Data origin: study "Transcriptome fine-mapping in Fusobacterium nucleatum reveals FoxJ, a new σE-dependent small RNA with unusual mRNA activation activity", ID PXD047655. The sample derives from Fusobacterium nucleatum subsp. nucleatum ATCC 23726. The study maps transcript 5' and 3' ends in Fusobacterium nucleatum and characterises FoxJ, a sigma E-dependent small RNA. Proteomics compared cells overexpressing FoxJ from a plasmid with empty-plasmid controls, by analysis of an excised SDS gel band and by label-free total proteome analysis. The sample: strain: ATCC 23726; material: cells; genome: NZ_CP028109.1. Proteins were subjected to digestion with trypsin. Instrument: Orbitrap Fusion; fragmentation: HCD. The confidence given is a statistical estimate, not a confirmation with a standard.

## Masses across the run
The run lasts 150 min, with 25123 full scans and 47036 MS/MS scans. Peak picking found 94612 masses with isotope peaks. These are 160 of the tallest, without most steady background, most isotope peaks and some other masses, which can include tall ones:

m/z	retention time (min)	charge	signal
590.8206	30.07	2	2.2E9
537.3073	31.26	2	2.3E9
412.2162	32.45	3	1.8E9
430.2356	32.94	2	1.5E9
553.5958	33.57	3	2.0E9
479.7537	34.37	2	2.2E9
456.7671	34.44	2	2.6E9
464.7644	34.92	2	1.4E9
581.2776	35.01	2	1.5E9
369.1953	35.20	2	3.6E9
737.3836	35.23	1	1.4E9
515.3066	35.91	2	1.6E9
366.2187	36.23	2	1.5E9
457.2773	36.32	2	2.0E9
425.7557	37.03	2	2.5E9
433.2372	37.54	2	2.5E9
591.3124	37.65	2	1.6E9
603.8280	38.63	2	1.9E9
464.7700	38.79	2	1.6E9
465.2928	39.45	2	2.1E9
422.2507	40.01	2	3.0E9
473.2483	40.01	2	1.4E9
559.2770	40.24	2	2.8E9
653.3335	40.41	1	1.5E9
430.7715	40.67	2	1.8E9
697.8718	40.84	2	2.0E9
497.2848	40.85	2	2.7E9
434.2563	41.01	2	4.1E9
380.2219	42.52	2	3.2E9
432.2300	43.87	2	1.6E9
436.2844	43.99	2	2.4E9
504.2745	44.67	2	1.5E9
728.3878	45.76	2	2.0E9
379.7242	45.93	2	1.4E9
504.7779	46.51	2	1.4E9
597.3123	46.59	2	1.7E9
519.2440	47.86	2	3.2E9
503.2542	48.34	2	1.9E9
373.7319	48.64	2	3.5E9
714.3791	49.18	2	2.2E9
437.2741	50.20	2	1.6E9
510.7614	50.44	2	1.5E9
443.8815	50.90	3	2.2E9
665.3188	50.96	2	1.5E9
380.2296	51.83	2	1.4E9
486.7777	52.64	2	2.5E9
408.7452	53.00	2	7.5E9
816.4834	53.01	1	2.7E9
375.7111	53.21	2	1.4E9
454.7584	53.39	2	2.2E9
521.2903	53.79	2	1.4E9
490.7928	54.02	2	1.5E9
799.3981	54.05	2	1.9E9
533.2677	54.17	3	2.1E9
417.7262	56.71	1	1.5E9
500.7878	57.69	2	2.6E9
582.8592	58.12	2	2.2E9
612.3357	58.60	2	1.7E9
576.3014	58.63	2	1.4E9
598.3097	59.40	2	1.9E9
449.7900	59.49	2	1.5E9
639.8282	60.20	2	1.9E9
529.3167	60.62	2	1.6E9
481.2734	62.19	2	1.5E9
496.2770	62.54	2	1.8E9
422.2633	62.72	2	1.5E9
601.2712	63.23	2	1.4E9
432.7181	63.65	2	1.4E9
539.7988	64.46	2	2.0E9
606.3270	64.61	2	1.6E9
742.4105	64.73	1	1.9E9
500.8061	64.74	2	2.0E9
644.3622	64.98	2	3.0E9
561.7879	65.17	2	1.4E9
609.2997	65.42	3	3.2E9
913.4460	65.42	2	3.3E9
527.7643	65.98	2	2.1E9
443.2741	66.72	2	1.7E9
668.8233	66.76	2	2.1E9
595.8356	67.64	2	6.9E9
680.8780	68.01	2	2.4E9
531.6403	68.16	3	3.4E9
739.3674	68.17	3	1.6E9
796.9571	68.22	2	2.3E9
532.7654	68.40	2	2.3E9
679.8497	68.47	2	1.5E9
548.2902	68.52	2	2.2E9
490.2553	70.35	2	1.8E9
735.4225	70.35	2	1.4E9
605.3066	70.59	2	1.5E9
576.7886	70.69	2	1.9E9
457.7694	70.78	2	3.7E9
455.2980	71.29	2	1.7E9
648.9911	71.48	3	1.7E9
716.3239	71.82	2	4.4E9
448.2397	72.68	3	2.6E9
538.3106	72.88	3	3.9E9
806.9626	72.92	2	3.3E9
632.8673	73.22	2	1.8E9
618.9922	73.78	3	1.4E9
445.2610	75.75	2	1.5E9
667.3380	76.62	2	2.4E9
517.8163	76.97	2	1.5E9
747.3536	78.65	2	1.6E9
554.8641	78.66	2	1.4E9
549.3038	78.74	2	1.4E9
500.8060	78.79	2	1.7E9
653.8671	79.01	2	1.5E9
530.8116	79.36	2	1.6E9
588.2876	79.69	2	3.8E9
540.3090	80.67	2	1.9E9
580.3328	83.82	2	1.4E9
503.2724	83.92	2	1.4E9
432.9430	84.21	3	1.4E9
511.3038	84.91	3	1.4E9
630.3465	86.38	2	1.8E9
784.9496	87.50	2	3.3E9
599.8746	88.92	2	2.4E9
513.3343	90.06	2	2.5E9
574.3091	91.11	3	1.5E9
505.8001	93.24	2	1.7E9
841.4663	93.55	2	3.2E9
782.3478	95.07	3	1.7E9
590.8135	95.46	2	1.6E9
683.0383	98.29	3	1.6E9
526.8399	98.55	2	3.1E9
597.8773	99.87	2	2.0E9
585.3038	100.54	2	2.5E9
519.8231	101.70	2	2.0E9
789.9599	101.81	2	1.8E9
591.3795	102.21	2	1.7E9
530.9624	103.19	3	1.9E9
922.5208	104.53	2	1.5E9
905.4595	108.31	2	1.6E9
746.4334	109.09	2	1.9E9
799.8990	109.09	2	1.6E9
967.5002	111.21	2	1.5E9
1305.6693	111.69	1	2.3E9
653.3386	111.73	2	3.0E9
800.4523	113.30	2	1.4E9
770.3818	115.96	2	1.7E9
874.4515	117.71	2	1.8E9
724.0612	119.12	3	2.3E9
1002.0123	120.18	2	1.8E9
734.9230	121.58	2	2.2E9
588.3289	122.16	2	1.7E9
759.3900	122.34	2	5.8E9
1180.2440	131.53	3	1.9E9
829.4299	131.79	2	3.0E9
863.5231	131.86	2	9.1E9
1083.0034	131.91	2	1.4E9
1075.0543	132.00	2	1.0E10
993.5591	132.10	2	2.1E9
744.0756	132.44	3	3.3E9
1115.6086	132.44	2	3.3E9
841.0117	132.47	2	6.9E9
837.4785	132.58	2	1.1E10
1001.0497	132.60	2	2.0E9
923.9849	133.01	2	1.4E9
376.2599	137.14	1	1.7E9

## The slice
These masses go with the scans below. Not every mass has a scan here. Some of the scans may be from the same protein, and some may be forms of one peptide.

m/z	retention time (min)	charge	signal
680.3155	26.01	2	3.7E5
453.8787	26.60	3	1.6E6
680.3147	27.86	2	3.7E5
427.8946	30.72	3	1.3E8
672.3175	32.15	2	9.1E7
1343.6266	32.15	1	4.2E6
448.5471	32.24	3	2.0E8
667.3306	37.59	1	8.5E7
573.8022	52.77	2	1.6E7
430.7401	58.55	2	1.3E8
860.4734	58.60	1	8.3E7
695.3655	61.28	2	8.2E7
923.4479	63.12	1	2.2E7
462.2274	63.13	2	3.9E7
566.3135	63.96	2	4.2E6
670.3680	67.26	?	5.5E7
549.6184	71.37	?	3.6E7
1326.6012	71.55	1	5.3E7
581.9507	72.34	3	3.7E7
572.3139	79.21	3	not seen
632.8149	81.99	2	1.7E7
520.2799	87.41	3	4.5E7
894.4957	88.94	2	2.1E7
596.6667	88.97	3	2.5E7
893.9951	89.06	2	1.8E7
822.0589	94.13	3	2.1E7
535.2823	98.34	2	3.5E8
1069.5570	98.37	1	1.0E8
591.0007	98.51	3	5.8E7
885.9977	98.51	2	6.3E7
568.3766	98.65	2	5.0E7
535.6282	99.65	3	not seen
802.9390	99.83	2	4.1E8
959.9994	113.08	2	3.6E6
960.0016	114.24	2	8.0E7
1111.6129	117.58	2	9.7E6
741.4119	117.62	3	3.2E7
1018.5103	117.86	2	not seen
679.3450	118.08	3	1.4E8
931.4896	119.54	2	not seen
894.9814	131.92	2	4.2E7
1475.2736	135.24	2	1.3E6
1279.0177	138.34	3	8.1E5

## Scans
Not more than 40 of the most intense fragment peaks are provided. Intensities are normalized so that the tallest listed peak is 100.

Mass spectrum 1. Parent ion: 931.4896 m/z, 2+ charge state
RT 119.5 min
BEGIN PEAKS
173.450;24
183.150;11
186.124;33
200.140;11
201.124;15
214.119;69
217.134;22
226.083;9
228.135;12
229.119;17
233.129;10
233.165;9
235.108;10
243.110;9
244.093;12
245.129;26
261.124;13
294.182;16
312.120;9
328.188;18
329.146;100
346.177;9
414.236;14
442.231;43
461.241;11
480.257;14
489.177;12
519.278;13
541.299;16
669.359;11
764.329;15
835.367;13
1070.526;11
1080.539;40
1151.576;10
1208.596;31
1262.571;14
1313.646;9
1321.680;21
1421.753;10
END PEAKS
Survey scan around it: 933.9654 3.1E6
Top candidate: NVDIVIGAPFTCLSDAVK
How sure: highly likely, 90%
Peak labels: a(2) 186.124, LS internal 201.124, b(2) 214.119, PF-CO internal 217.134, DI internal 229.119, PF internal 245.129, b(3)-NH3 312.120, VDI internal 328.188, b(3) 329.146, PFT internal 346.177, y(4)-H2O 414.236, b(4) 442.231, y(5) 519.278, b(5) 541.299, y(10) 1080.539, y(11) 1151.576, y(12) 1208.596, y(13) 1321.680

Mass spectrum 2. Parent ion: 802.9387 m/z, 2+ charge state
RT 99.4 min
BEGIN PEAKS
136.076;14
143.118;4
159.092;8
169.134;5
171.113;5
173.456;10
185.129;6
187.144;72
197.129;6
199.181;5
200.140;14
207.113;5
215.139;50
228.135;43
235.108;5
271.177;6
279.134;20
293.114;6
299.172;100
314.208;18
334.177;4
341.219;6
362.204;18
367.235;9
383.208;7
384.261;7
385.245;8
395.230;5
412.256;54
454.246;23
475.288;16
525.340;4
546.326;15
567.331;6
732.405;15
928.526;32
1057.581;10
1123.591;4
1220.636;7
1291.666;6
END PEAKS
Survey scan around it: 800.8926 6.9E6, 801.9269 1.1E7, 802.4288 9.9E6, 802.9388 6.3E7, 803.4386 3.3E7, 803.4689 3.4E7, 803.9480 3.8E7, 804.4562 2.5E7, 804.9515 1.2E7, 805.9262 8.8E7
Top candidate: TIVAYEPVWAIGTGK
How sure: almost certain, 99%
Peak labels: immonium Y 136.076, VA-CO internal 143.118, immonium W 159.092, VA internal 171.113, AI internal 185.129, a(2) 187.144, b(2)-H2O 197.129, AY-CO internal 207.113, b(2) 215.139, AY internal 235.108, YE internal 293.114, b(3) 314.208, VAY internal 334.177, y(4) 362.204, b(4)-H2O 367.235, PVW internal 383.208, b(4) 385.245, PVWA internal 454.246, y(5) 475.288, y(6) 546.326, PVWAI internal 567.331, y(7) 732.405, y(9) 928.526, y(11) 1220.636, y(12) 1291.666

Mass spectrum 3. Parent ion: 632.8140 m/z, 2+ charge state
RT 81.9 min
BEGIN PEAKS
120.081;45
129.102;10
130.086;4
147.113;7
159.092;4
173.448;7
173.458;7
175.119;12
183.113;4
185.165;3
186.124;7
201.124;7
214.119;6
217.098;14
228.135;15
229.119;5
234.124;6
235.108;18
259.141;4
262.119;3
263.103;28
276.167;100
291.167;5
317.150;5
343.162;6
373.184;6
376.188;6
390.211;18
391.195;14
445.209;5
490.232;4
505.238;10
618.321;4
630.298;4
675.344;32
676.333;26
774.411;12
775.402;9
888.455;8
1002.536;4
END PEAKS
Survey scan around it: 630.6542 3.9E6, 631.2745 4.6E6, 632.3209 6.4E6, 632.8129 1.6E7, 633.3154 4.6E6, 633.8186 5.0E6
Top candidate: no reliable match
Several fragments fit a peptide of similar m/z: FDLNVGIDNTR [z=2] - y(1) 175.119, b(2) 263.103, y(2) 276.167, b(3) 376.188, y(3) 390.211, b(4) 490.232, y(4) 505.238, y(5) 618.321, y(6) 675.344, y(7) 774.411, y(8) 888.455

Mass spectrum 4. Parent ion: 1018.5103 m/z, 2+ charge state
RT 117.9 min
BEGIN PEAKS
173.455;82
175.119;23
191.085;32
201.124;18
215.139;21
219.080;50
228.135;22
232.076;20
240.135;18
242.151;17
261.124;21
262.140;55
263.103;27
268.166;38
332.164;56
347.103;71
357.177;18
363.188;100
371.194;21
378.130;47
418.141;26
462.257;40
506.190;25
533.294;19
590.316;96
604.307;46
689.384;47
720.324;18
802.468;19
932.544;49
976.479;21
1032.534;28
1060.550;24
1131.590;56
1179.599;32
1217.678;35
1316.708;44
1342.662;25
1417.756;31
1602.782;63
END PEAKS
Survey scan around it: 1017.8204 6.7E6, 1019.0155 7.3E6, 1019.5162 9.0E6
Top candidate: GAFDDLTGKAEELVGAVTDK
How sure: almost certain, 99%
Peak labels: VGA internal 228.135, y(2) 262.140, y(3) 363.188, FDD internal 378.130, y(4) 462.257, b(5) 506.190, y(5) 533.294, y(6) 590.316, y(7) 689.384, b(7) 720.324, y(8) 802.468, b(10) 976.479, y(10) 1060.550, y(11) 1131.590, y(13) 1316.708, y(14) 1417.756
Another precursor seems to contribute: M[Oxidation]AITPYYFSLIDLNSDR [z=2] - y(1) 175.119, b(2) 219.080, b(3) 332.164, y(5) 604.307, y(9) 1032.534, y(10) 1179.599, y(11) 1342.662, y(13) 1602.782

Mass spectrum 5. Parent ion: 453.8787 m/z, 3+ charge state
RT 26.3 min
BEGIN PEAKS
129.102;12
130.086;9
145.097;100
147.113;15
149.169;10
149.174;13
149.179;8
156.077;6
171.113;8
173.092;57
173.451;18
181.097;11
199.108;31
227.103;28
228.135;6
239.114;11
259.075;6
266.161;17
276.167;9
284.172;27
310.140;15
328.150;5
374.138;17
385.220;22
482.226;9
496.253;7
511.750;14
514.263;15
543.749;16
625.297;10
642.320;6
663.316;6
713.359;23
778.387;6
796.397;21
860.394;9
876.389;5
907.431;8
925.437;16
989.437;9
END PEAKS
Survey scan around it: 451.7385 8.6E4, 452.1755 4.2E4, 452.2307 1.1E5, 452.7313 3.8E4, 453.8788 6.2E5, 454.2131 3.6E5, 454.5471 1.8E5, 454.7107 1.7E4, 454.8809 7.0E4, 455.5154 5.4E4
Top candidate: TATPEM[Oxidation]AQETHK
How sure: almost certain, 99%
Peak labels: y(1)-H2O 129.102, y(1)-NH3 130.086, a(2) 145.097, y(1) 147.113, TP-CO internal 171.113, b(2) 173.092, TP-H2O internal 181.097, TP internal 199.108, PE internal 227.103, TH internal 239.114, y(2)-H2O 266.161, y(2) 284.172, TPE-H2O internal 310.140, TPE internal 328.150, PEM[Oxidation] internal 374.138, y(3) 385.220, b(5)-H2O 482.226, y(4)-H2O 496.253, y(9)-CH4SO²⁺ 511.750, y(4) 514.263, y(9)²⁺ 543.749, y(5)-NH3 625.297, y(5) 642.320, y(6) 713.359, y(7)-CH4SO 796.397, y(7) 860.394, y(8)-CH4SO 925.437, y(8) 989.437

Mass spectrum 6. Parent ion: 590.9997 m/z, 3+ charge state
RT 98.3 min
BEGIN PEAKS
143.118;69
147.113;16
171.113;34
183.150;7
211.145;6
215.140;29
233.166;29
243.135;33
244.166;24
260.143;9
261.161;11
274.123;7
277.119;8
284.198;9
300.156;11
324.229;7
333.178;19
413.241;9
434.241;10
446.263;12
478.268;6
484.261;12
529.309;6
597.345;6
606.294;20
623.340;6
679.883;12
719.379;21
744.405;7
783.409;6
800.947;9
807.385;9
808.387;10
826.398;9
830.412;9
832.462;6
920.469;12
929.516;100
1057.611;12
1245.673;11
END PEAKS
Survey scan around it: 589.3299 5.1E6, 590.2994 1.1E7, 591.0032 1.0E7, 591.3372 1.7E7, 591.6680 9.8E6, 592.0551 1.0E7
Top candidate: AVLEIGMKPILC[Carbamidomethyl]IGEK
How sure: almost certain, 99%
Peak labels: a(2) 143.118, y(1) 147.113, b(2) 171.113, PI-CO internal 183.150, PI internal 211.145, LE-CO internal 215.140, LE internal 243.135, MK internal 260.143, LC[Carbamidomethyl] internal 274.123, b(3) 284.198, EIG internal 300.156, PIL internal 324.229, y(3) 333.178, b(4) 413.241, y(4) 446.263, PILC[Carbamidomethyl] internal 484.261, y(9)²⁺ 529.309, PILC[Carbamidomethyl]I internal 597.345, y(5) 606.294, y(11)²⁺ 623.340, y(12)²⁺ 679.883, y(6) 719.379, y(13)²⁺ 744.405, y(14)²⁺ 800.947, y(7) 832.462, y(8) 929.516, y(9) 1057.611, y(11) 1245.673

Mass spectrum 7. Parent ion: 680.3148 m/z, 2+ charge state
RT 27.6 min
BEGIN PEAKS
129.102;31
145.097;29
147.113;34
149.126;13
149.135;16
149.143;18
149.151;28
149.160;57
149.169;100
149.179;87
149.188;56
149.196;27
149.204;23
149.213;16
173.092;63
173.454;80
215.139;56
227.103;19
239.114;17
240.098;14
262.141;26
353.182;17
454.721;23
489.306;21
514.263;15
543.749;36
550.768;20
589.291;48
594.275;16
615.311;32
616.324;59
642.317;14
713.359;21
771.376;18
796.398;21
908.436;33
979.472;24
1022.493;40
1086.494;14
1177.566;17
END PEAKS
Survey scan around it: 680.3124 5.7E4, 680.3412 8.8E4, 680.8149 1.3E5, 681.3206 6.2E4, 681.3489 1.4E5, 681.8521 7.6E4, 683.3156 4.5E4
Same neutral mass as scan 5, in a different charge state. Shared peaks include scan 5's b(2), y(1), y(4), y(5), y(6) and y(9)²⁺.
Top candidate: TATPEM[Oxidation]AQETHK
How sure: almost certain, 99%
Peak labels: y(1)-H2O 129.102, a(2) 145.097, y(1) 147.113, b(2) 173.092, b(4)-H2O 353.182, y(4) 514.263, y(9)²⁺ 543.749, y(10)²⁺ 594.275, y(5) 642.317, y(6) 713.359, y(7)-CH4SO 796.398, y(9)-CH4SO 1022.493, y(9) 1086.494

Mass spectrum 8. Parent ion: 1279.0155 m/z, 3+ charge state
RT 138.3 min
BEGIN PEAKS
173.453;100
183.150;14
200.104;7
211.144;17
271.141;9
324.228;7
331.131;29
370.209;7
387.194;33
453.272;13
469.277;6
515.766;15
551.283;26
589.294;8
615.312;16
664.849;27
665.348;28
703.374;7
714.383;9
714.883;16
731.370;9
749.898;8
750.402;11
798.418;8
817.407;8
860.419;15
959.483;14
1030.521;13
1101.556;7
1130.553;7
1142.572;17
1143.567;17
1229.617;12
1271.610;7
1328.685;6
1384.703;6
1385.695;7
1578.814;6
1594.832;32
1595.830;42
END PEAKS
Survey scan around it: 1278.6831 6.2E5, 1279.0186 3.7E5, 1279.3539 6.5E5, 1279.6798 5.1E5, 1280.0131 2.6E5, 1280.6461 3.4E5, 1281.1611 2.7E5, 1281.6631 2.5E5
Top candidate: unidentified

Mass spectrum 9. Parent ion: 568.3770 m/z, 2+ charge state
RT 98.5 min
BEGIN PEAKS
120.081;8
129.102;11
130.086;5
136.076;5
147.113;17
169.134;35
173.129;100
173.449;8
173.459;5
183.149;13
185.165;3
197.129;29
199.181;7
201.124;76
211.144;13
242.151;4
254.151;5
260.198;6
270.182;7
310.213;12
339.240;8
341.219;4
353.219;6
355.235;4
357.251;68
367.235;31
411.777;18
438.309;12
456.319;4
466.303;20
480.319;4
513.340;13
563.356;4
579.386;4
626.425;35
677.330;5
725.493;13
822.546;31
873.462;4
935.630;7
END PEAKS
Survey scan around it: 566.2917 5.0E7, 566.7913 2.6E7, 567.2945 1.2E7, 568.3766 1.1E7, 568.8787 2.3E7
Top candidate: TVLPVIGVPIK
How sure: almost certain, 99%
Peak labels: y(1)-H2O 129.102, y(1)-NH3 130.086, y(1) 147.113, PV-CO internal 169.134, a(2) 173.129, LP-CO internal 183.149, PV internal 197.129, b(2) 201.124, LP internal 211.144, GVP internal 254.151, y(2) 260.198, VIG internal 270.182, VLP internal 310.213, y(3)-H2O 339.240, y(3) 357.251, PVIG internal 367.235, y(8)²⁺ 411.777, y(4)-H2O 438.309, y(4) 456.319, PVIGV internal 466.303, y(5) 513.340, PVIGVP internal 563.356, y(6) 626.425, y(7) 725.493, y(8) 822.546, y(9) 935.630

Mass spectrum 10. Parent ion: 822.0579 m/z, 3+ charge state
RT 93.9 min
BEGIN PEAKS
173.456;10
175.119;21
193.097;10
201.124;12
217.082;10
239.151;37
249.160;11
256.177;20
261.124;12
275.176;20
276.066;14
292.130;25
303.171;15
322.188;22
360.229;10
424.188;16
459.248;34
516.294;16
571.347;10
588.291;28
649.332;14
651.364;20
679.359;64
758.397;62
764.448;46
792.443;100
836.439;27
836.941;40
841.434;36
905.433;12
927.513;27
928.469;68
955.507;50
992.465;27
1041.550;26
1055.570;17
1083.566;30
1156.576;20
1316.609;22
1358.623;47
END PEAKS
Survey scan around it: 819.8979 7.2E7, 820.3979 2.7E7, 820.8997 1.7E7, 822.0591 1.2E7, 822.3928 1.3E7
Top candidate: none found
Several fragments fit a peptide of similar m/z: VRPYYIYQC[Carbamidomethyl]DLSM[Oxidation]GLEHFR [z=3] - y(1) 175.119, b(2) 256.177, y(2) 322.188, y(3) 459.248, b(4) 516.294, y(4) 588.291, b(5) 679.359, y(6) 758.397, b(6) 792.443, y(7) 905.433, b(7) 955.507, y(8) 992.465, b(8) 1083.566, b(10) 1358.623

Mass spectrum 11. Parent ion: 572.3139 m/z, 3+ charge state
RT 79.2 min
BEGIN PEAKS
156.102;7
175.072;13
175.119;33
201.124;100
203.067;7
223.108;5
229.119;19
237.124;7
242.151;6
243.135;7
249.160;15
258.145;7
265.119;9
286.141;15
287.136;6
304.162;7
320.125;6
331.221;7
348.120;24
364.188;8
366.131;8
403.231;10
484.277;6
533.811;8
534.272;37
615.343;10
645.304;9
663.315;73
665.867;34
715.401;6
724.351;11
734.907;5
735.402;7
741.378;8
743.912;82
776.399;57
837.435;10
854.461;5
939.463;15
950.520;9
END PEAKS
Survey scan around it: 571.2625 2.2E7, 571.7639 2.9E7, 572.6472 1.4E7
Top candidate: DIGVTYVILGHSERR
How sure: almost certain, 99%
Peak labels: y(1) 175.119, a(2) 201.124, b(2) 229.119, TY-CO internal 237.124, a(3) 258.145, TY internal 265.119, b(3) 286.141, y(2) 331.221, VTY internal 364.188, y(8)²⁺ 484.277, y(9)²⁺ 533.811, y(10)²⁺ 615.343, y(11)²⁺ 665.867, y(12)²⁺ 715.401, y(6)-NH3 724.351, y(13)-H2O²⁺ 734.907, y(13)-NH3²⁺ 735.402, y(6) 741.378, y(13)²⁺ 743.912, y(7)-NH3 837.435, y(7) 854.461, y(8)-NH3 950.520
Another precursor seems to contribute: DSYLEMVER [z=2] - b(2) 203.067, y(2) 304.162, b(3) 366.131, y(3) 403.231, y(4) 534.272, y(5) 663.315, y(6) 776.399, y(7) 939.463

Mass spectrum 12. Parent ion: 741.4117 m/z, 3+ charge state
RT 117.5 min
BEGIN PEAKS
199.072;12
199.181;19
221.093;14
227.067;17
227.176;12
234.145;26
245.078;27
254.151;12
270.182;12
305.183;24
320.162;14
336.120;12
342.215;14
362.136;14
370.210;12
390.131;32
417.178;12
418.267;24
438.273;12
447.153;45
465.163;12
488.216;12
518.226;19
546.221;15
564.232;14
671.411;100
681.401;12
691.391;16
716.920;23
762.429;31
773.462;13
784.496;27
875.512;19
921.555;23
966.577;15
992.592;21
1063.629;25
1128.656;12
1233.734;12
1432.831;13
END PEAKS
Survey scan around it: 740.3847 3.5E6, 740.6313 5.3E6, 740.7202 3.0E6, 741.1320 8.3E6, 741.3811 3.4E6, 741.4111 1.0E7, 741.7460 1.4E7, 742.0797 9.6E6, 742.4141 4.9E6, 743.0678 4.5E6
Top candidate: EDYGVIIAGAGLAAHLPGVIASK
How sure: almost certain, 99%
Peak labels: II-CO internal 199.181, YG internal 221.093, b(2)-H2O 227.067, II internal 227.176, y(2) 234.145, b(2) 245.078, PGV internal 254.151, GVI internal 270.182, y(3) 305.183, YGV internal 320.162, DYG internal 336.120, b(3)-H2O 390.131, y(4) 418.267, PGVIA internal 438.273, b(4)-H2O 447.153, b(4) 465.163, b(5)-H2O 546.221, b(5) 564.232, y(7) 671.411, y(15)²⁺ 681.401, y(16)²⁺ 716.920, y(17)²⁺ 773.462, y(8) 784.496, y(9) 921.555, y(10) 992.592, y(11) 1063.629, y(13) 1233.734, y(16) 1432.831

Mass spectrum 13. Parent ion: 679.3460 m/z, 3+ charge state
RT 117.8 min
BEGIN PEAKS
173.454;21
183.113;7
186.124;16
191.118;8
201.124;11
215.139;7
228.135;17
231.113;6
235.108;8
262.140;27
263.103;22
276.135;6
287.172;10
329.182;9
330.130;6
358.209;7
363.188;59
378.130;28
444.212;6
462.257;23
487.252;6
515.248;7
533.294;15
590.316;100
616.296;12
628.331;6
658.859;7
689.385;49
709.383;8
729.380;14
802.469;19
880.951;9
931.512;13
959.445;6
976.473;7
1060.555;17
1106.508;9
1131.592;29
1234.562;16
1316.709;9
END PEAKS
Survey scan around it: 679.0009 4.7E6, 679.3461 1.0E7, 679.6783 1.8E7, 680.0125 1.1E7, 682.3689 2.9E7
Same neutral mass as scan 4, at another charge and at about the same time. Recurring here: that scan's y(4), y(5), y(6), y(7), y(8), y(10), y(11) and y(13).
Top candidate: GAFDDLTGKAEELVGAVTDK
How sure: almost certain, 99%
Peak labels: VT-H2O internal 183.113, GK internal 186.124, VT internal 201.124, LT internal 215.139, VGA internal 228.135, FD-CO internal 235.108, y(2) 262.140, FD internal 263.103, b(3) 276.135, TGK internal 287.172, KAE internal 329.182, AEE internal 330.130, TGKA internal 358.209, y(3) 363.188, FDD internal 378.130, y(4) 462.257, y(5) 533.294, y(6) 590.316, y(13)²⁺ 658.859, y(7) 689.385, y(14)²⁺ 709.383, y(8) 802.469, y(17)²⁺ 880.951, y(9) 931.512, b(10)-NH3 959.445, b(10) 976.473, y(10) 1060.555, y(11) 1131.592, b(12) 1234.562, y(13) 1316.709

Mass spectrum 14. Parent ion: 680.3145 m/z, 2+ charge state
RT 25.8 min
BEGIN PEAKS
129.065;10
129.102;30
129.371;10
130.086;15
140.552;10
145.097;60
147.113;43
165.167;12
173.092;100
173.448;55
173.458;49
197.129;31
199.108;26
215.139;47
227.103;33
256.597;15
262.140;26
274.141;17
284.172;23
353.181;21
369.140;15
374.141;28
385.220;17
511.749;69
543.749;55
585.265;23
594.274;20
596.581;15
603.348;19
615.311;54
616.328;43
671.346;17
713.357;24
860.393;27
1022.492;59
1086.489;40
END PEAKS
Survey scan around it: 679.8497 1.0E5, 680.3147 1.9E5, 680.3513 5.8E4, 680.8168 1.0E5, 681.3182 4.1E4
Same neutral mass as scan 5, at another charge and at about the same time. Shared peaks include scan 5's b(2), y(1), y(2), y(3), y(6), y(7) and y(9)²⁺.
Top candidate: TATPEM[Oxidation]AQETHK
How sure: almost certain, 99%
Peak labels: y(1)-H2O 129.102, y(1)-NH3 130.086, a(2) 145.097, y(1) 147.113, b(2) 173.092, TP internal 199.108, PE internal 227.103, b(3) 274.141, y(2) 284.172, b(4)-H2O 353.181, PEM[Oxidation] internal 374.141, y(3) 385.220, y(9)-CH4SO²⁺ 511.749, y(9)²⁺ 543.749, y(10)-H2O²⁺ 585.265, y(10)²⁺ 594.274, y(6) 713.357, y(7) 860.393, y(9)-CH4SO 1022.492, y(9) 1086.489

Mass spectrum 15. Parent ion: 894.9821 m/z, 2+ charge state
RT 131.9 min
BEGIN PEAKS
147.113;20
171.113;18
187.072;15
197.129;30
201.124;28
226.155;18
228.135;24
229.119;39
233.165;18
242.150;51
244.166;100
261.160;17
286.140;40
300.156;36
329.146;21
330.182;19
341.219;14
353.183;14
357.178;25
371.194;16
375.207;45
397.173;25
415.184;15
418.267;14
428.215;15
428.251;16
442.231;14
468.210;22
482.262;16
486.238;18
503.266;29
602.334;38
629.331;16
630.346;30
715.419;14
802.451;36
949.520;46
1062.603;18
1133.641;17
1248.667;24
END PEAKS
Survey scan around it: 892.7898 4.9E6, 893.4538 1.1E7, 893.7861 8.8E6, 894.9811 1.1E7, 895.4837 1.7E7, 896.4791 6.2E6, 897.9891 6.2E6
Top candidate: AAVEGLDALFSIVQMPK
How sure: almost certain, 99%
Peak labels: y(1) 147.113, AV internal 171.113, EG internal 187.072, SI internal 201.124, y(2)-H2O 226.155, VQ internal 228.135, VE internal 229.119, LF-CO internal 233.165, b(3) 242.150, y(2) 244.166, LF internal 261.160, VEG internal 286.140, AVE internal 300.156, IVQ internal 341.219, b(4)-H2O 353.183, AVEG internal 357.178, b(4) 371.194, y(3) 375.207, EGLD internal 415.184, b(5) 428.215, SIVQ internal 428.251, y(4)-NH3 486.238, y(4) 503.266, y(5) 602.334, y(6) 715.419, y(7) 802.451, y(8) 949.520, y(9) 1062.603, y(10) 1133.641, y(11) 1248.667

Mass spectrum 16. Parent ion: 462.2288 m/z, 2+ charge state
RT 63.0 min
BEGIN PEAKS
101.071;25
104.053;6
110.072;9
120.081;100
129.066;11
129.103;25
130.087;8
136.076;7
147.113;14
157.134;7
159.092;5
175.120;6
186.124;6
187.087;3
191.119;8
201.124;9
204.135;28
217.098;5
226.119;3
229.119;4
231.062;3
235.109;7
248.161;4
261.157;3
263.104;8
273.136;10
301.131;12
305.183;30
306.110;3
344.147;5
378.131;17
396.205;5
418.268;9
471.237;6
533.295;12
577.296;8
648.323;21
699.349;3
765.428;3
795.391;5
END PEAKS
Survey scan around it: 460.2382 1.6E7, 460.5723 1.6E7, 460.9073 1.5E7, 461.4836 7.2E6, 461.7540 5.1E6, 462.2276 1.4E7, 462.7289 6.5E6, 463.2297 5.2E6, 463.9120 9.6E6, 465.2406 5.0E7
Top candidate: GAFDDLTGK
How sure: almost certain, 99%
Peak labels: a(2) 101.071, immonium F 120.081, b(2) 129.066, y(1)-H2O 129.103, y(1)-NH3 130.087, y(1) 147.113, y(2)-H2O 186.124, y(4)-NH3²⁺ 201.124, y(2) 204.135, DL internal 229.119, DD internal 231.062, FD-CO internal 235.109, FD internal 263.104, y(3) 305.183, DDL internal 344.147, FDD internal 378.131, y(4) 418.268, y(5) 533.295, y(6) 648.323, y(7) 795.391

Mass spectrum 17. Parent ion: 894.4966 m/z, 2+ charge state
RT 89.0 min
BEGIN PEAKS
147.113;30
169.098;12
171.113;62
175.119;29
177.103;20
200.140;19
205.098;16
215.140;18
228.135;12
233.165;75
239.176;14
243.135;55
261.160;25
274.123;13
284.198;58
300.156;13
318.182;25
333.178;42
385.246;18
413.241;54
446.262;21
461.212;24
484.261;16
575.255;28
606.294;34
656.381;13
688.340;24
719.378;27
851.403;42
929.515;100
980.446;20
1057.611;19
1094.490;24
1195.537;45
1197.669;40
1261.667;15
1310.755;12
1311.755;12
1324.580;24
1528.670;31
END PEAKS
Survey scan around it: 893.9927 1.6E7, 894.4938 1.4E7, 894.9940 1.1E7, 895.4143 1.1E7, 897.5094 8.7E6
Top candidate: AVLEIGM[Oxidation]KPILC[Carbamidomethyl]IGEK via the M+1 peak
How sure: almost certain, 99%
Peak labels: y(1) 147.113, b(2) 171.113, b(3) 284.198, EIG internal 300.156, y(3) 333.178, a(4) 385.246, b(4) 413.241, y(4) 446.262, PILC[Carbamidomethyl] internal 484.261, y(5) 606.294, y(6) 719.378, y(8) 929.515, y(9) 1057.611, y(11)-CH4SO 1197.669, y(11) 1261.667, y(12)-CH4SO 1310.755, y(12)-CH4SO isotope 1311.755

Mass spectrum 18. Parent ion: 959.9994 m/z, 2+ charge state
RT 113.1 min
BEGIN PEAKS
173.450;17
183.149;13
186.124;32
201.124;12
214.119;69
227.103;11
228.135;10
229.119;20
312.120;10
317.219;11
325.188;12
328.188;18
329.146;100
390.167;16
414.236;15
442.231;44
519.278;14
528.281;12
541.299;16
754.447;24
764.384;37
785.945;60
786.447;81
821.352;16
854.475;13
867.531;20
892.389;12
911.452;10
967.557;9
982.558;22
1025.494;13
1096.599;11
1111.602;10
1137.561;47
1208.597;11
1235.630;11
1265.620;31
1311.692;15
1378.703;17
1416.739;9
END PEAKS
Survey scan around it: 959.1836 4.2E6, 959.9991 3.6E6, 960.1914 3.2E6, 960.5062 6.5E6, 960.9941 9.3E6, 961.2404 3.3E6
Relative to scan 1, the neutral mass is about 57.02 Da heavier. Shared peaks include that scan's b(2), b(3), b(4), b(5) and y(5). Shifted by that mass: that scan's y(10) to 1137.561, y(11) to 1208.597, y(12) to 1265.620, y(13) to 1378.703.
Top candidate: NVDIVIGAPFTC[Carbamidomethyl]LSDAVK
How sure: almost certain, 99%
Peak labels: a(2) 186.124, LS internal 201.124, b(2) 214.119, DI internal 229.119, b(3)-NH3 312.120, y(3) 317.219, VDI internal 328.188, b(3) 329.146, y(4)-H2O 414.236, b(4) 442.231, y(5) 519.278, b(5) 541.299, y(10) 1137.561, y(11) 1208.597, y(12) 1265.620, y(13) 1378.703

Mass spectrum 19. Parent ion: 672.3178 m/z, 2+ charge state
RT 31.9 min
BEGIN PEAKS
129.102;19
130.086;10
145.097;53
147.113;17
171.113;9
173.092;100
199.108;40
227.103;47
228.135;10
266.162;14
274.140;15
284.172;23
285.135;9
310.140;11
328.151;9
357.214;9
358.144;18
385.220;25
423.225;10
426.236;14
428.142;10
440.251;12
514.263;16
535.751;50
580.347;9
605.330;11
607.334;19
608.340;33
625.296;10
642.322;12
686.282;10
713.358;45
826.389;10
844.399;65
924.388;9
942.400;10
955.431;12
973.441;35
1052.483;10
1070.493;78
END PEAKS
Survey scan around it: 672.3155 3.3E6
Compared with scan 5, the neutral mass is about 15.99 Da lighter. The peaks in common include that scan's b(2), y(1), y(2), y(3), y(4), y(5) and y(6). Moved by the same mass, divided by the ion's charge: scan 5's y(7) to 844.399, y(8) to 973.441, y(9)²⁺ to 535.751.
Top candidate: TATPEMAQETHK
How sure: almost certain, 99%
Peak labels: y(1)-H2O 129.102, y(1)-NH3 130.086, a(2) 145.097, y(1) 147.113, TP-CO internal 171.113, b(2) 173.092, TP internal 199.108, PE internal 227.103, y(2)-H2O 266.162, b(3) 274.140, y(2) 284.172, TPE-H2O internal 310.140, TPE internal 328.151, PEM internal 358.144, y(3) 385.220, y(4) 514.263, y(9)²⁺ 535.751, y(5)-NH3 625.296, y(5) 642.322, PEMAQE internal 686.282, y(6) 713.358, y(7)-H2O 826.389, y(7) 844.399, y(8)-H2O 955.431, y(8) 973.441, y(9)-H2O 1052.483, y(9) 1070.493

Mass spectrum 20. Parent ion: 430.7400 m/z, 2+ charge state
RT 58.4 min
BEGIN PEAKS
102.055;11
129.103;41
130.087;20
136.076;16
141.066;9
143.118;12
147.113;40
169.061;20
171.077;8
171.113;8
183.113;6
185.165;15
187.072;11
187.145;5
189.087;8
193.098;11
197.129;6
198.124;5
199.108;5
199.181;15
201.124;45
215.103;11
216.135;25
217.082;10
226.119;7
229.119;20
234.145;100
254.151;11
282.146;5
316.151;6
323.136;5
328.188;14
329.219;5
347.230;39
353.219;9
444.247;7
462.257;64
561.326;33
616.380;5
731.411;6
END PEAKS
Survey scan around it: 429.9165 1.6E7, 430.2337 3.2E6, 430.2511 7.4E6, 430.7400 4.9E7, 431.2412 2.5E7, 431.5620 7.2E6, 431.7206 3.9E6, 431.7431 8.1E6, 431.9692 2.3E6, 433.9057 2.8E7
Top candidate: EGLVDLSK
How sure: almost certain, 99%
Peak labels: a(1) 102.055, y(1)-H2O 129.103, y(1)-NH3 130.087, GL-CO internal 143.118, y(1) 147.113, b(2)-H2O 169.061, GL internal 171.113, LS-H2O internal 183.113, b(2) 187.072, LS internal 201.124, VD internal 215.103, y(2)-H2O 216.135, DL internal 229.119, y(2) 234.145, b(3)-H2O 282.146, DLS internal 316.151, LVD internal 328.188, y(3)-H2O 329.219, y(3) 347.230, y(4)-H2O 444.247, y(4) 462.257, y(5) 561.326

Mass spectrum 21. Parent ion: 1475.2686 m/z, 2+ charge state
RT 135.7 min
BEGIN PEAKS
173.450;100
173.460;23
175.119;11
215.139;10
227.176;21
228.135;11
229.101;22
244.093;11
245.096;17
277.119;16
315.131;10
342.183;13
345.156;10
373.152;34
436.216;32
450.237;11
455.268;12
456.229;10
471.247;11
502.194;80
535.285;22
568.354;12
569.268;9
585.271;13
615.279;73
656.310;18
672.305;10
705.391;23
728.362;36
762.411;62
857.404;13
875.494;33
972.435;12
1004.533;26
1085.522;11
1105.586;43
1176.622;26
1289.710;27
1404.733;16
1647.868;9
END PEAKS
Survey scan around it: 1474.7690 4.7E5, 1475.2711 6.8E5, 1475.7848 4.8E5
Top candidate: no confident match

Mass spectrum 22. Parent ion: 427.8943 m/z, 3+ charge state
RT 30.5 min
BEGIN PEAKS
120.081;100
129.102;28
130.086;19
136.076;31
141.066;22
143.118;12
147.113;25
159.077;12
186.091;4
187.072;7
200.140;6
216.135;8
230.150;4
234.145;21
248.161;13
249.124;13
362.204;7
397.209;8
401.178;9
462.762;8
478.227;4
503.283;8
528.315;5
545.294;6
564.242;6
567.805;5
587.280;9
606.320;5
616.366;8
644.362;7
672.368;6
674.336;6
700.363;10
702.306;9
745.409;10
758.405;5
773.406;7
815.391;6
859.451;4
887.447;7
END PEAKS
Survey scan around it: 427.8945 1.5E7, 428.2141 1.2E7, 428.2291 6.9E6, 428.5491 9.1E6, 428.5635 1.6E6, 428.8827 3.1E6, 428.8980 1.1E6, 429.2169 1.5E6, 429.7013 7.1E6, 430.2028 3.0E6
Top candidate: DKTVDKATEFK
How sure: more likely than not, 65%
Peak labels: immonium F 120.081, y(1)-H2O 129.102, y(1)-NH3 130.086, y(1) 147.113, a(2) 216.135, y(6)²⁺ 362.204, b(7) 758.405, b(8) 859.451

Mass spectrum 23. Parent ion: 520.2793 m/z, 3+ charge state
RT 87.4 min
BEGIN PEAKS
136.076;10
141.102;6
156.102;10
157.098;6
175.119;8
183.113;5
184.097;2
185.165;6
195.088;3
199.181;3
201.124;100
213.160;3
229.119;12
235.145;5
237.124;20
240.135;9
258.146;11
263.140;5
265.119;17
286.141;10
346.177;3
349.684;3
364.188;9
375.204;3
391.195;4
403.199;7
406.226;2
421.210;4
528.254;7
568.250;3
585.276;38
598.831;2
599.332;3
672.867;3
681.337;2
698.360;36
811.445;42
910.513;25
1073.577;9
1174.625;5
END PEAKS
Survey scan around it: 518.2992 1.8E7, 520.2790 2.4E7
Against scan 11, the neutral mass is about 156.10 Da lighter. Shared peaks include scan 11's b(2), b(3) and y(1). Moved by the same mass, divided by the ion's charge: that scan's y(6) to 585.276 (y(5) here), y(7) to 698.360 (y(6) here), y(8)²⁺ to 406.226 (y(7)²⁺ here).
Top candidate: DIGVTYVILGHSER
How sure: almost certain, 99%
Peak labels: immonium Y 136.076, GV internal 157.098, y(1) 175.119, VI-CO internal 185.165, GH internal 195.088, a(2) 201.124, VI internal 213.160, b(2) 229.119, YV-CO internal 235.145, TY-CO internal 237.124, a(3) 258.146, YV internal 263.140, TY internal 265.119, b(3) 286.141, VTY-H2O internal 346.177, y(6)²⁺ 349.684, VTY internal 364.188, y(3) 391.195, y(7)²⁺ 406.226, GVTY internal 421.210, y(4) 528.254, y(5)-NH3 568.250, y(5) 585.276, y(6)-NH3 681.337, y(6) 698.360, y(7) 811.445, y(8) 910.513, y(9) 1073.577, y(10) 1174.625

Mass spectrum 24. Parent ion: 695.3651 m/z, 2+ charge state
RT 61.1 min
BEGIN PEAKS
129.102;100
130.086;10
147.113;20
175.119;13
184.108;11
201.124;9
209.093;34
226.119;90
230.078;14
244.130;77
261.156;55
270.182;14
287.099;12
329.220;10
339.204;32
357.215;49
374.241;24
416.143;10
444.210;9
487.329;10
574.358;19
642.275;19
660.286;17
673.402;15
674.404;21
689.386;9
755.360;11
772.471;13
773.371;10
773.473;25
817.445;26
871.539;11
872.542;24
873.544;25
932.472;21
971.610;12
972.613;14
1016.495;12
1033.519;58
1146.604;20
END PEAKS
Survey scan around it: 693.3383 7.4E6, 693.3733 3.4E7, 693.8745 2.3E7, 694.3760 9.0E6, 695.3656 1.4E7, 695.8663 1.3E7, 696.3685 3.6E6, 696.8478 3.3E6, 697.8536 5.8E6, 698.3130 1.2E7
Top candidate: DKITDGADSLINK
How sure: almost certain, 98%
Peak labels: y(1)-H2O 129.102, y(1)-NH3 130.086, y(1) 147.113, SL internal 201.124, b(2)-H2O 226.119, b(2) 244.130, y(2) 261.156, a(3) 329.220, b(3)-H2O 339.204, b(3) 357.215, y(3) 374.241, y(4) 487.329, y(5) 574.358, y(6) 689.386, y(8) 817.445, y(9) 932.472, b(10) 1016.495, y(10) 1033.519, y(11) 1146.604

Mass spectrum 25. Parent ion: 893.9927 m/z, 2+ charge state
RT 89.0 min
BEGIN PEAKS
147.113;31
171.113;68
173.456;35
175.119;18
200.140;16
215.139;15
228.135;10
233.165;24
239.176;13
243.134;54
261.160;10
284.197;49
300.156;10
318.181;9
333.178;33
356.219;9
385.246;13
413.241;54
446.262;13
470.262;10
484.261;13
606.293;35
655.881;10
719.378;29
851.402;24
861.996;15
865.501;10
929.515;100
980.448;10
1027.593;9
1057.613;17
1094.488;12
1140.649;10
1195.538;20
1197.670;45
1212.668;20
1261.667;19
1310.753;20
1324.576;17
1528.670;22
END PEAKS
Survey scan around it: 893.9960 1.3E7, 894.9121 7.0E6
Against scan 6, this peptide measures about 15.99 Da heavier. Recurring here: scan 6's b(4), y(1), y(3), y(4), y(5), y(6), y(8) and y(9). Moved by the same mass: scan 6's y(11) to 1261.667.
Top candidate: AVLEIGM[Oxidation]KPILC[Carbamidomethyl]IGEK
How sure: almost certain, 99%
Peak labels: y(1) 147.113, b(2) 171.113, LE-CO internal 215.139, LE internal 243.134, b(3) 284.197, EIG internal 300.156, y(3) 333.178, LEI internal 356.219, a(4) 385.246, b(4) 413.241, y(4) 446.262, PILC[Carbamidomethyl] internal 484.261, y(5) 606.293, y(6) 719.378, precursor-CH4SO²⁺ 861.996, y(8) 929.515, y(9) 1057.613, y(10)-CH4SO 1140.649, y(11)-CH4SO 1197.670, y(11) 1261.667, y(12)-CH4SO 1310.753

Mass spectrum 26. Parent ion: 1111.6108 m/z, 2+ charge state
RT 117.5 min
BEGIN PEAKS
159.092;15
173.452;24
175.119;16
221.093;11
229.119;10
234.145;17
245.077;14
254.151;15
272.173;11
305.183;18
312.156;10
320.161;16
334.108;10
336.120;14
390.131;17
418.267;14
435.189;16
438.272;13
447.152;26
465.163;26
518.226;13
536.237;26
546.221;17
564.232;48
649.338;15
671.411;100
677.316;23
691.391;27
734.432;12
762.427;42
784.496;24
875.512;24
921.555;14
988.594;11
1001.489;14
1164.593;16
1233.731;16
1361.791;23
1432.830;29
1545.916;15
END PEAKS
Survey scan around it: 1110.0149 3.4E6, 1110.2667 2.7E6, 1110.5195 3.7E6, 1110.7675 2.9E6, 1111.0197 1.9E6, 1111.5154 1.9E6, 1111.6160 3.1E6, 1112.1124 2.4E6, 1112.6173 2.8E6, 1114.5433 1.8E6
The same neutral mass as scan 12, at another charge and at about the same time. Recurring here: scan 12's y(2), y(3), y(4), y(7), y(8), y(9), y(13) and y(16).
Top candidate: EDYGVIIAGAGLAAHLPGVIASK
How sure: almost certain, 99%
Peak labels: YG internal 221.093, y(2) 234.145, b(2) 245.077, PGV internal 254.151, y(3) 305.183, YGV internal 320.161, DYG internal 336.120, b(3)-H2O 390.131, y(4) 418.267, DYGV internal 435.189, PGVIA internal 438.272, b(4)-H2O 447.152, b(4) 465.163, a(5) 536.237, b(5)-H2O 546.221, b(5) 564.232, y(7) 671.411, b(6) 677.316, y(8) 784.496, y(9) 921.555, y(13) 1233.731, y(15) 1361.791, y(16) 1432.830, y(17) 1545.916

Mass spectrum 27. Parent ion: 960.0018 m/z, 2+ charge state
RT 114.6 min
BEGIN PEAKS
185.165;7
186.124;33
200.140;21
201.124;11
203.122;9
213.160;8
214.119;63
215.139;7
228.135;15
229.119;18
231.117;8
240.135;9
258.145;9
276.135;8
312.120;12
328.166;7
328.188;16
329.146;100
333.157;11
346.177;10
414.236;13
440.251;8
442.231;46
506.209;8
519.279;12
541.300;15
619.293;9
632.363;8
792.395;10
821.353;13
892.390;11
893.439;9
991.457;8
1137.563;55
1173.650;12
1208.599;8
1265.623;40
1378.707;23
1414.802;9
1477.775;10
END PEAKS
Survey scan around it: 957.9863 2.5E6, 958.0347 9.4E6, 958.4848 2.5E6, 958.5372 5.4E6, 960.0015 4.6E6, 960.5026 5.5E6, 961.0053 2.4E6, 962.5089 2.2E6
Same precursor as scan 18, but 2 min later. Recurring here: scan 18's b(3), b(4), b(5), y(5), y(10), y(11), y(12) and y(13).
Top candidate: NVDIVIGAPFTC[Carbamidomethyl]LSDAVK
How sure: almost certain, 99%
Peak labels: IV-CO internal 185.165, a(2) 186.124, LS internal 201.124, IV internal 213.160, b(2) 214.119, DI internal 229.119, b(3)-NH3 312.120, PFT-H2O internal 328.166, VDI internal 328.188, b(3) 329.146, PFT internal 346.177, y(4)-H2O 414.236, b(4) 442.231, PFTC[Carbamidomethyl] internal 506.209, y(5) 519.279, b(5) 541.300, PFTC[Carbamidomethyl]L internal 619.293, y(6) 632.363, y(7) 792.395, y(8) 893.439, y(10) 1137.563, y(11) 1208.599, y(12) 1265.623, y(13) 1378.707, y(14) 1477.775

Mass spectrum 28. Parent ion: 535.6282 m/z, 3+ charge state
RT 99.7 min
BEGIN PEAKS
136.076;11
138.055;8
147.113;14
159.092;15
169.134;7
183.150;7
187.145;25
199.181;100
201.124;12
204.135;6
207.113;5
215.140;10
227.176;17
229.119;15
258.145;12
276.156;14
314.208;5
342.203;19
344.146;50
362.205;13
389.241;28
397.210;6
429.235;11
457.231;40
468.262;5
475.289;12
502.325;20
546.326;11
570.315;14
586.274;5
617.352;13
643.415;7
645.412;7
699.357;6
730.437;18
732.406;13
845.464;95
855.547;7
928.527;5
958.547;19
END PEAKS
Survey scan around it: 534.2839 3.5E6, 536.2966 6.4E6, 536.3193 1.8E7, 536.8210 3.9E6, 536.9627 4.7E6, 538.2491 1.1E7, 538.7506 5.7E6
Same neutral mass as scan 2, in a different charge state and at about the same time. Shared peaks include that scan's b(2), b(3), y(4), y(5), y(6), y(7) and y(9).
Top candidate: TIVAYEPVWAIGTGK
How sure: almost certain, 99%
Peak labels: immonium Y 136.076, y(1) 147.113, immonium W 159.092, a(2) 187.145, y(2) 204.135, b(2) 215.140, b(3) 314.208, y(4) 362.205, y(5) 475.289, y(6) 546.326, y(7) 732.406, y(9) 928.527
Another precursor seems to contribute: LIDLDILEK [z=2] - b(2) 227.176, y(2) 276.156, b(3) 342.203, y(3) 389.241, y(4) 502.325, b(5) 570.315, y(5) 617.352, y(6) 730.437, y(7) 845.464, y(8) 958.547

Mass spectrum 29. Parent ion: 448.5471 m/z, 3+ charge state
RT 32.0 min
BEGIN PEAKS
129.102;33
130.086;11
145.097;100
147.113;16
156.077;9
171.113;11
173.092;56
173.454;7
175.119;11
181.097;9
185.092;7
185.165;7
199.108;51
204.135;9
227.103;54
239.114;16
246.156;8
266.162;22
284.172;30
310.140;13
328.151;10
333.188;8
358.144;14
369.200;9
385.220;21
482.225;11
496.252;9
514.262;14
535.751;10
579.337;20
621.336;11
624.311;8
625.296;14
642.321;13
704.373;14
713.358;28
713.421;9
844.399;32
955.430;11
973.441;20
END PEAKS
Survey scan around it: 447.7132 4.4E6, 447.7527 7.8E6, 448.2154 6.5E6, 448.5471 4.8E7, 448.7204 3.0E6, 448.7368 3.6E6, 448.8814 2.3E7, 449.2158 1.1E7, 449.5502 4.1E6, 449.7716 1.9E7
The same neutral mass as scan 19, at another charge and at about the same time. Shared peaks include that scan's y(2), y(3), y(4), y(5), y(6), y(7), y(8) and y(9)²⁺.
Top candidate: TATPEMAQETHK
How sure: almost certain, 99%
Peak labels: y(1)-H2O 129.102, y(1)-NH3 130.086, a(2) 145.097, y(1) 147.113, TP-CO internal 171.113, b(2) 173.092, TP-H2O internal 181.097, TP internal 199.108, PE internal 227.103, TH internal 239.114, y(2)-H2O 266.162, y(2) 284.172, TPE-H2O internal 310.140, TPE internal 328.151, PEM internal 358.144, y(3) 385.220, b(5)-H2O 482.225, y(4)-H2O 496.252, y(4) 514.262, y(9)²⁺ 535.751, y(5)-H2O 624.311, y(5)-NH3 625.296, y(5) 642.321, y(6) 713.358, y(7) 844.399, y(8)-H2O 955.430, y(8) 973.441

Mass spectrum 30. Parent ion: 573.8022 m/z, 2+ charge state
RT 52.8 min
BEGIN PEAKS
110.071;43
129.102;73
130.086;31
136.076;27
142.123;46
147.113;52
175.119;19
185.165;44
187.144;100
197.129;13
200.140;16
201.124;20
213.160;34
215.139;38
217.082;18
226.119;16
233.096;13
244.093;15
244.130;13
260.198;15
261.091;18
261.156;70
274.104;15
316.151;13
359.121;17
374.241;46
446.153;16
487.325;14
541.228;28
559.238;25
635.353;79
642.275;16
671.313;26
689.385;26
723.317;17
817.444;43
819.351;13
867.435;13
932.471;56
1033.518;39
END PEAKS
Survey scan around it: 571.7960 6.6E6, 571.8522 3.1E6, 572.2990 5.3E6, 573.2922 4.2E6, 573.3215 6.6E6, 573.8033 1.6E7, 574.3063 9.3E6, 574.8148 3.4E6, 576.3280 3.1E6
Compared with scan 24, the neutral mass is about 243.13 Da lighter. Shared peaks include scan 24's y(1), y(2), y(3), y(4), y(6), y(8), y(9) and y(10).
Top candidate: ITDGADSLINK
How sure: almost certain, 99%
Peak labels: y(1)-H2O 129.102, y(1)-NH3 130.086, y(1) 147.113, a(2) 187.144, b(2)-H2O 197.129, SL internal 201.124, b(2) 215.139, TD internal 217.082, DGA internal 244.093, y(2)-NH3 244.130, y(2) 261.156, TDG internal 274.104, DSL internal 316.151, DGAD internal 359.121, y(3) 374.241, y(4) 487.325, b(7)-H2O 642.275, y(6) 689.385, y(8) 817.444, y(9) 932.471, y(10) 1033.518

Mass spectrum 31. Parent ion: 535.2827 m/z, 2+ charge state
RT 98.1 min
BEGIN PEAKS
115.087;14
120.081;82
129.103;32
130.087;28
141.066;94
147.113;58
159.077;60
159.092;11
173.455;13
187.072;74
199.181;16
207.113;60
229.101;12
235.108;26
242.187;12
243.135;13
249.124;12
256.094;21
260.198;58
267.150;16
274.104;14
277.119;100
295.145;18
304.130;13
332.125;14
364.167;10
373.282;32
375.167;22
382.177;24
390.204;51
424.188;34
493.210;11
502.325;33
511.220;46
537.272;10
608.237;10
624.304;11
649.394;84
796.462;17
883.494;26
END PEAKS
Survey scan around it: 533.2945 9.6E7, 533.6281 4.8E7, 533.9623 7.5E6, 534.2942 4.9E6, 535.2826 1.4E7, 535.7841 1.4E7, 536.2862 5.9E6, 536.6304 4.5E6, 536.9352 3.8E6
Top candidate: ADSFFEIIK
How sure: almost certain, 99%
Peak labels: immonium F 120.081, y(1)-H2O 129.103, y(1)-NH3 130.087, y(1) 147.113, a(2) 159.077, b(2) 187.072, SF-CO internal 207.113, SF internal 235.108, y(2)-H2O 242.187, EI internal 243.135, FE-CO internal 249.124, b(3)-H2O 256.094, y(2) 260.198, FF-CO internal 267.150, b(3) 274.104, FE internal 277.119, FF internal 295.145, SFF-H2O internal 364.167, y(3) 373.282, SFF internal 382.177, FEI internal 390.204, FFE internal 424.188, y(4) 502.325, SFFE internal 511.220, FFEI internal 537.272, y(5) 649.394, y(6) 796.462, y(7) 883.494

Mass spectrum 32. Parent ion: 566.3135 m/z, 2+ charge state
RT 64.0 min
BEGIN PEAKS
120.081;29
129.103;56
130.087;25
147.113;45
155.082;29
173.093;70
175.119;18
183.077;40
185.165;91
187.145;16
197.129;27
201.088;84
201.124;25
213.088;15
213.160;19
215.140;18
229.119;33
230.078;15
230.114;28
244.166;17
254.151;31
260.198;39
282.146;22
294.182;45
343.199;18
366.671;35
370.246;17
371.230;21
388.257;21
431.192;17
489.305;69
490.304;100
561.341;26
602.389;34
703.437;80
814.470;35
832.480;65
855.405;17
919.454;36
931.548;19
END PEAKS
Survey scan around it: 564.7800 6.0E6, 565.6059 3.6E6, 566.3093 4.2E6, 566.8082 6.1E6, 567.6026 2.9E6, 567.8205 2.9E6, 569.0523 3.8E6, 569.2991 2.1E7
Top candidate: EAVETLTQLK
How sure: highly likely, 90%
Peak labels: y(1)-H2O 129.103, y(1)-NH3 130.087, y(1) 147.113, a(2) 173.093, b(2)-H2O 183.077, TL-CO internal 187.145, TL-H2O internal 197.129, b(2) 201.088, VE-CO internal 201.124, TL internal 215.140, VE internal 229.119, TQ internal 230.114, y(2) 260.198, b(3)-H2O 282.146, LTQ internal 343.199, y(3)-H2O 370.246, y(3)-NH3 371.230, y(3) 388.257, y(4) 489.305, y(5) 602.389, y(6) 703.437, y(7)-H2O 814.470, y(7) 832.480, b(8)-NH3 855.405, y(8) 931.548

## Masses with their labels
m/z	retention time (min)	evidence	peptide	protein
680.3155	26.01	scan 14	TATPEM[Oxidation]AQETHK	tpiA
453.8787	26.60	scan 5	TATPEM[Oxidation]AQETHK	tpiA
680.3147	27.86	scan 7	TATPEM[Oxidation]AQETHK	tpiA
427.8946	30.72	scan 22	DKTVDKATEFK (uncertain)	a variant or close relative of Late embryogenesis abundant protein (D5RE16), if the peptide is right
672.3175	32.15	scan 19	TATPEMAQETHK	tpiA
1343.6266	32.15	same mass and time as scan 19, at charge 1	TATPEMAQETHK	tpiA
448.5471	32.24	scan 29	TATPEMAQETHK	tpiA
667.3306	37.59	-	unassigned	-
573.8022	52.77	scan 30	ITDGADSLINK	Late embryogenesis abundant protein (D5RE16)
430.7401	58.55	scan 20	EGLVDLSK	tpiA
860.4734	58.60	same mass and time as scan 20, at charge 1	EGLVDLSK	tpiA
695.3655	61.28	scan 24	DKITDGADSLINK	Late embryogenesis abundant protein (D5RE16)
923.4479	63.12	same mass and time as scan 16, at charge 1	GAFDDLTGK	Late embryogenesis abundant protein (D5RE16)
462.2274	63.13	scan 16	GAFDDLTGK	Late embryogenesis abundant protein (D5RE16)
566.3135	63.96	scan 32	EAVETLTQLK	tpiA
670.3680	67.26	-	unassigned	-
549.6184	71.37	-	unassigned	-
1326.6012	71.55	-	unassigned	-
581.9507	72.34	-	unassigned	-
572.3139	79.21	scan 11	DIGVTYVILGHSERR	tpiA
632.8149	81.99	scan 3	unassigned	-
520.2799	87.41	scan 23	DIGVTYVILGHSER	tpiA
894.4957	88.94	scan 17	AVLEIGM[Oxidation]KPILC[Carbamidomethyl]IGEK via the M+1 peak	tpiA
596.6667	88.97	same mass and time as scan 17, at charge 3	AVLEIGM[Oxidation]KPILC[Carbamidomethyl]IGEK via the M+1 peak	tpiA
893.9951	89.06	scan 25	AVLEIGM[Oxidation]KPILC[Carbamidomethyl]IGEK	tpiA
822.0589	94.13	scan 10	unassigned	-
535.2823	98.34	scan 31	ADSFFEIIK	tpiA
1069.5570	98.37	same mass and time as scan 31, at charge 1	ADSFFEIIK	tpiA
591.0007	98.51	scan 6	AVLEIGMKPILC[Carbamidomethyl]IGEK	tpiA
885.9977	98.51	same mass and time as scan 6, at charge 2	AVLEIGMKPILC[Carbamidomethyl]IGEK	tpiA
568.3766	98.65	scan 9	TVLPVIGVPIK	purE
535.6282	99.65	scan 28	TIVAYEPVWAIGTGK	tpiA
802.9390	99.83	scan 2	TIVAYEPVWAIGTGK	tpiA
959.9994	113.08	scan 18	NVDIVIGAPFTC[Carbamidomethyl]LSDAVK	tpiA
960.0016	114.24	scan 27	NVDIVIGAPFTC[Carbamidomethyl]LSDAVK	tpiA
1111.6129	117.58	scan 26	EDYGVIIAGAGLAAHLPGVIASK	purE
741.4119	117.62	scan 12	EDYGVIIAGAGLAAHLPGVIASK	purE
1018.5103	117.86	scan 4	GAFDDLTGKAEELVGAVTDK	Late embryogenesis abundant protein (D5RE16)
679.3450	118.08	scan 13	GAFDDLTGKAEELVGAVTDK	Late embryogenesis abundant protein (D5RE16)
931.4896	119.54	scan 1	NVDIVIGAPFTCLSDAVK	tpiA
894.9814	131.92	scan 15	AAVEGLDALFSIVQMPK	purE
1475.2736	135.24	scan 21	unassigned	-
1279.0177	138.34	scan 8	unassigned	-

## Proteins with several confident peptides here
- Scans 1, 2, 5, 6, 7, 11, 14, 17, 18, 19, 20, 23, 25, 27, 28, 29, 31 and 32: 9 peptides of Triosephosphate isomerase (tpiA, Q8RDX7). These scans cover residues 18-27, 35-52, 85-99, 115-130, 149-156, 162-188 and 240-248 of its 251 residues.
- Scans 4, 13, 16, 24 and 30: 4 peptides of Late embryogenesis abundant protein (HMPREF0397_1451, D5RE16). These scans cover residues 2-21 and 82-94 of its 96 residues. Scan 22 may belong here too.
- Scans 9, 12, 15 and 26: 3 peptides of N5-carboxyaminoimidazole ribonucleotide mutase (purE, D5RA31). These scans cover residues 54-104 of its 157 residues.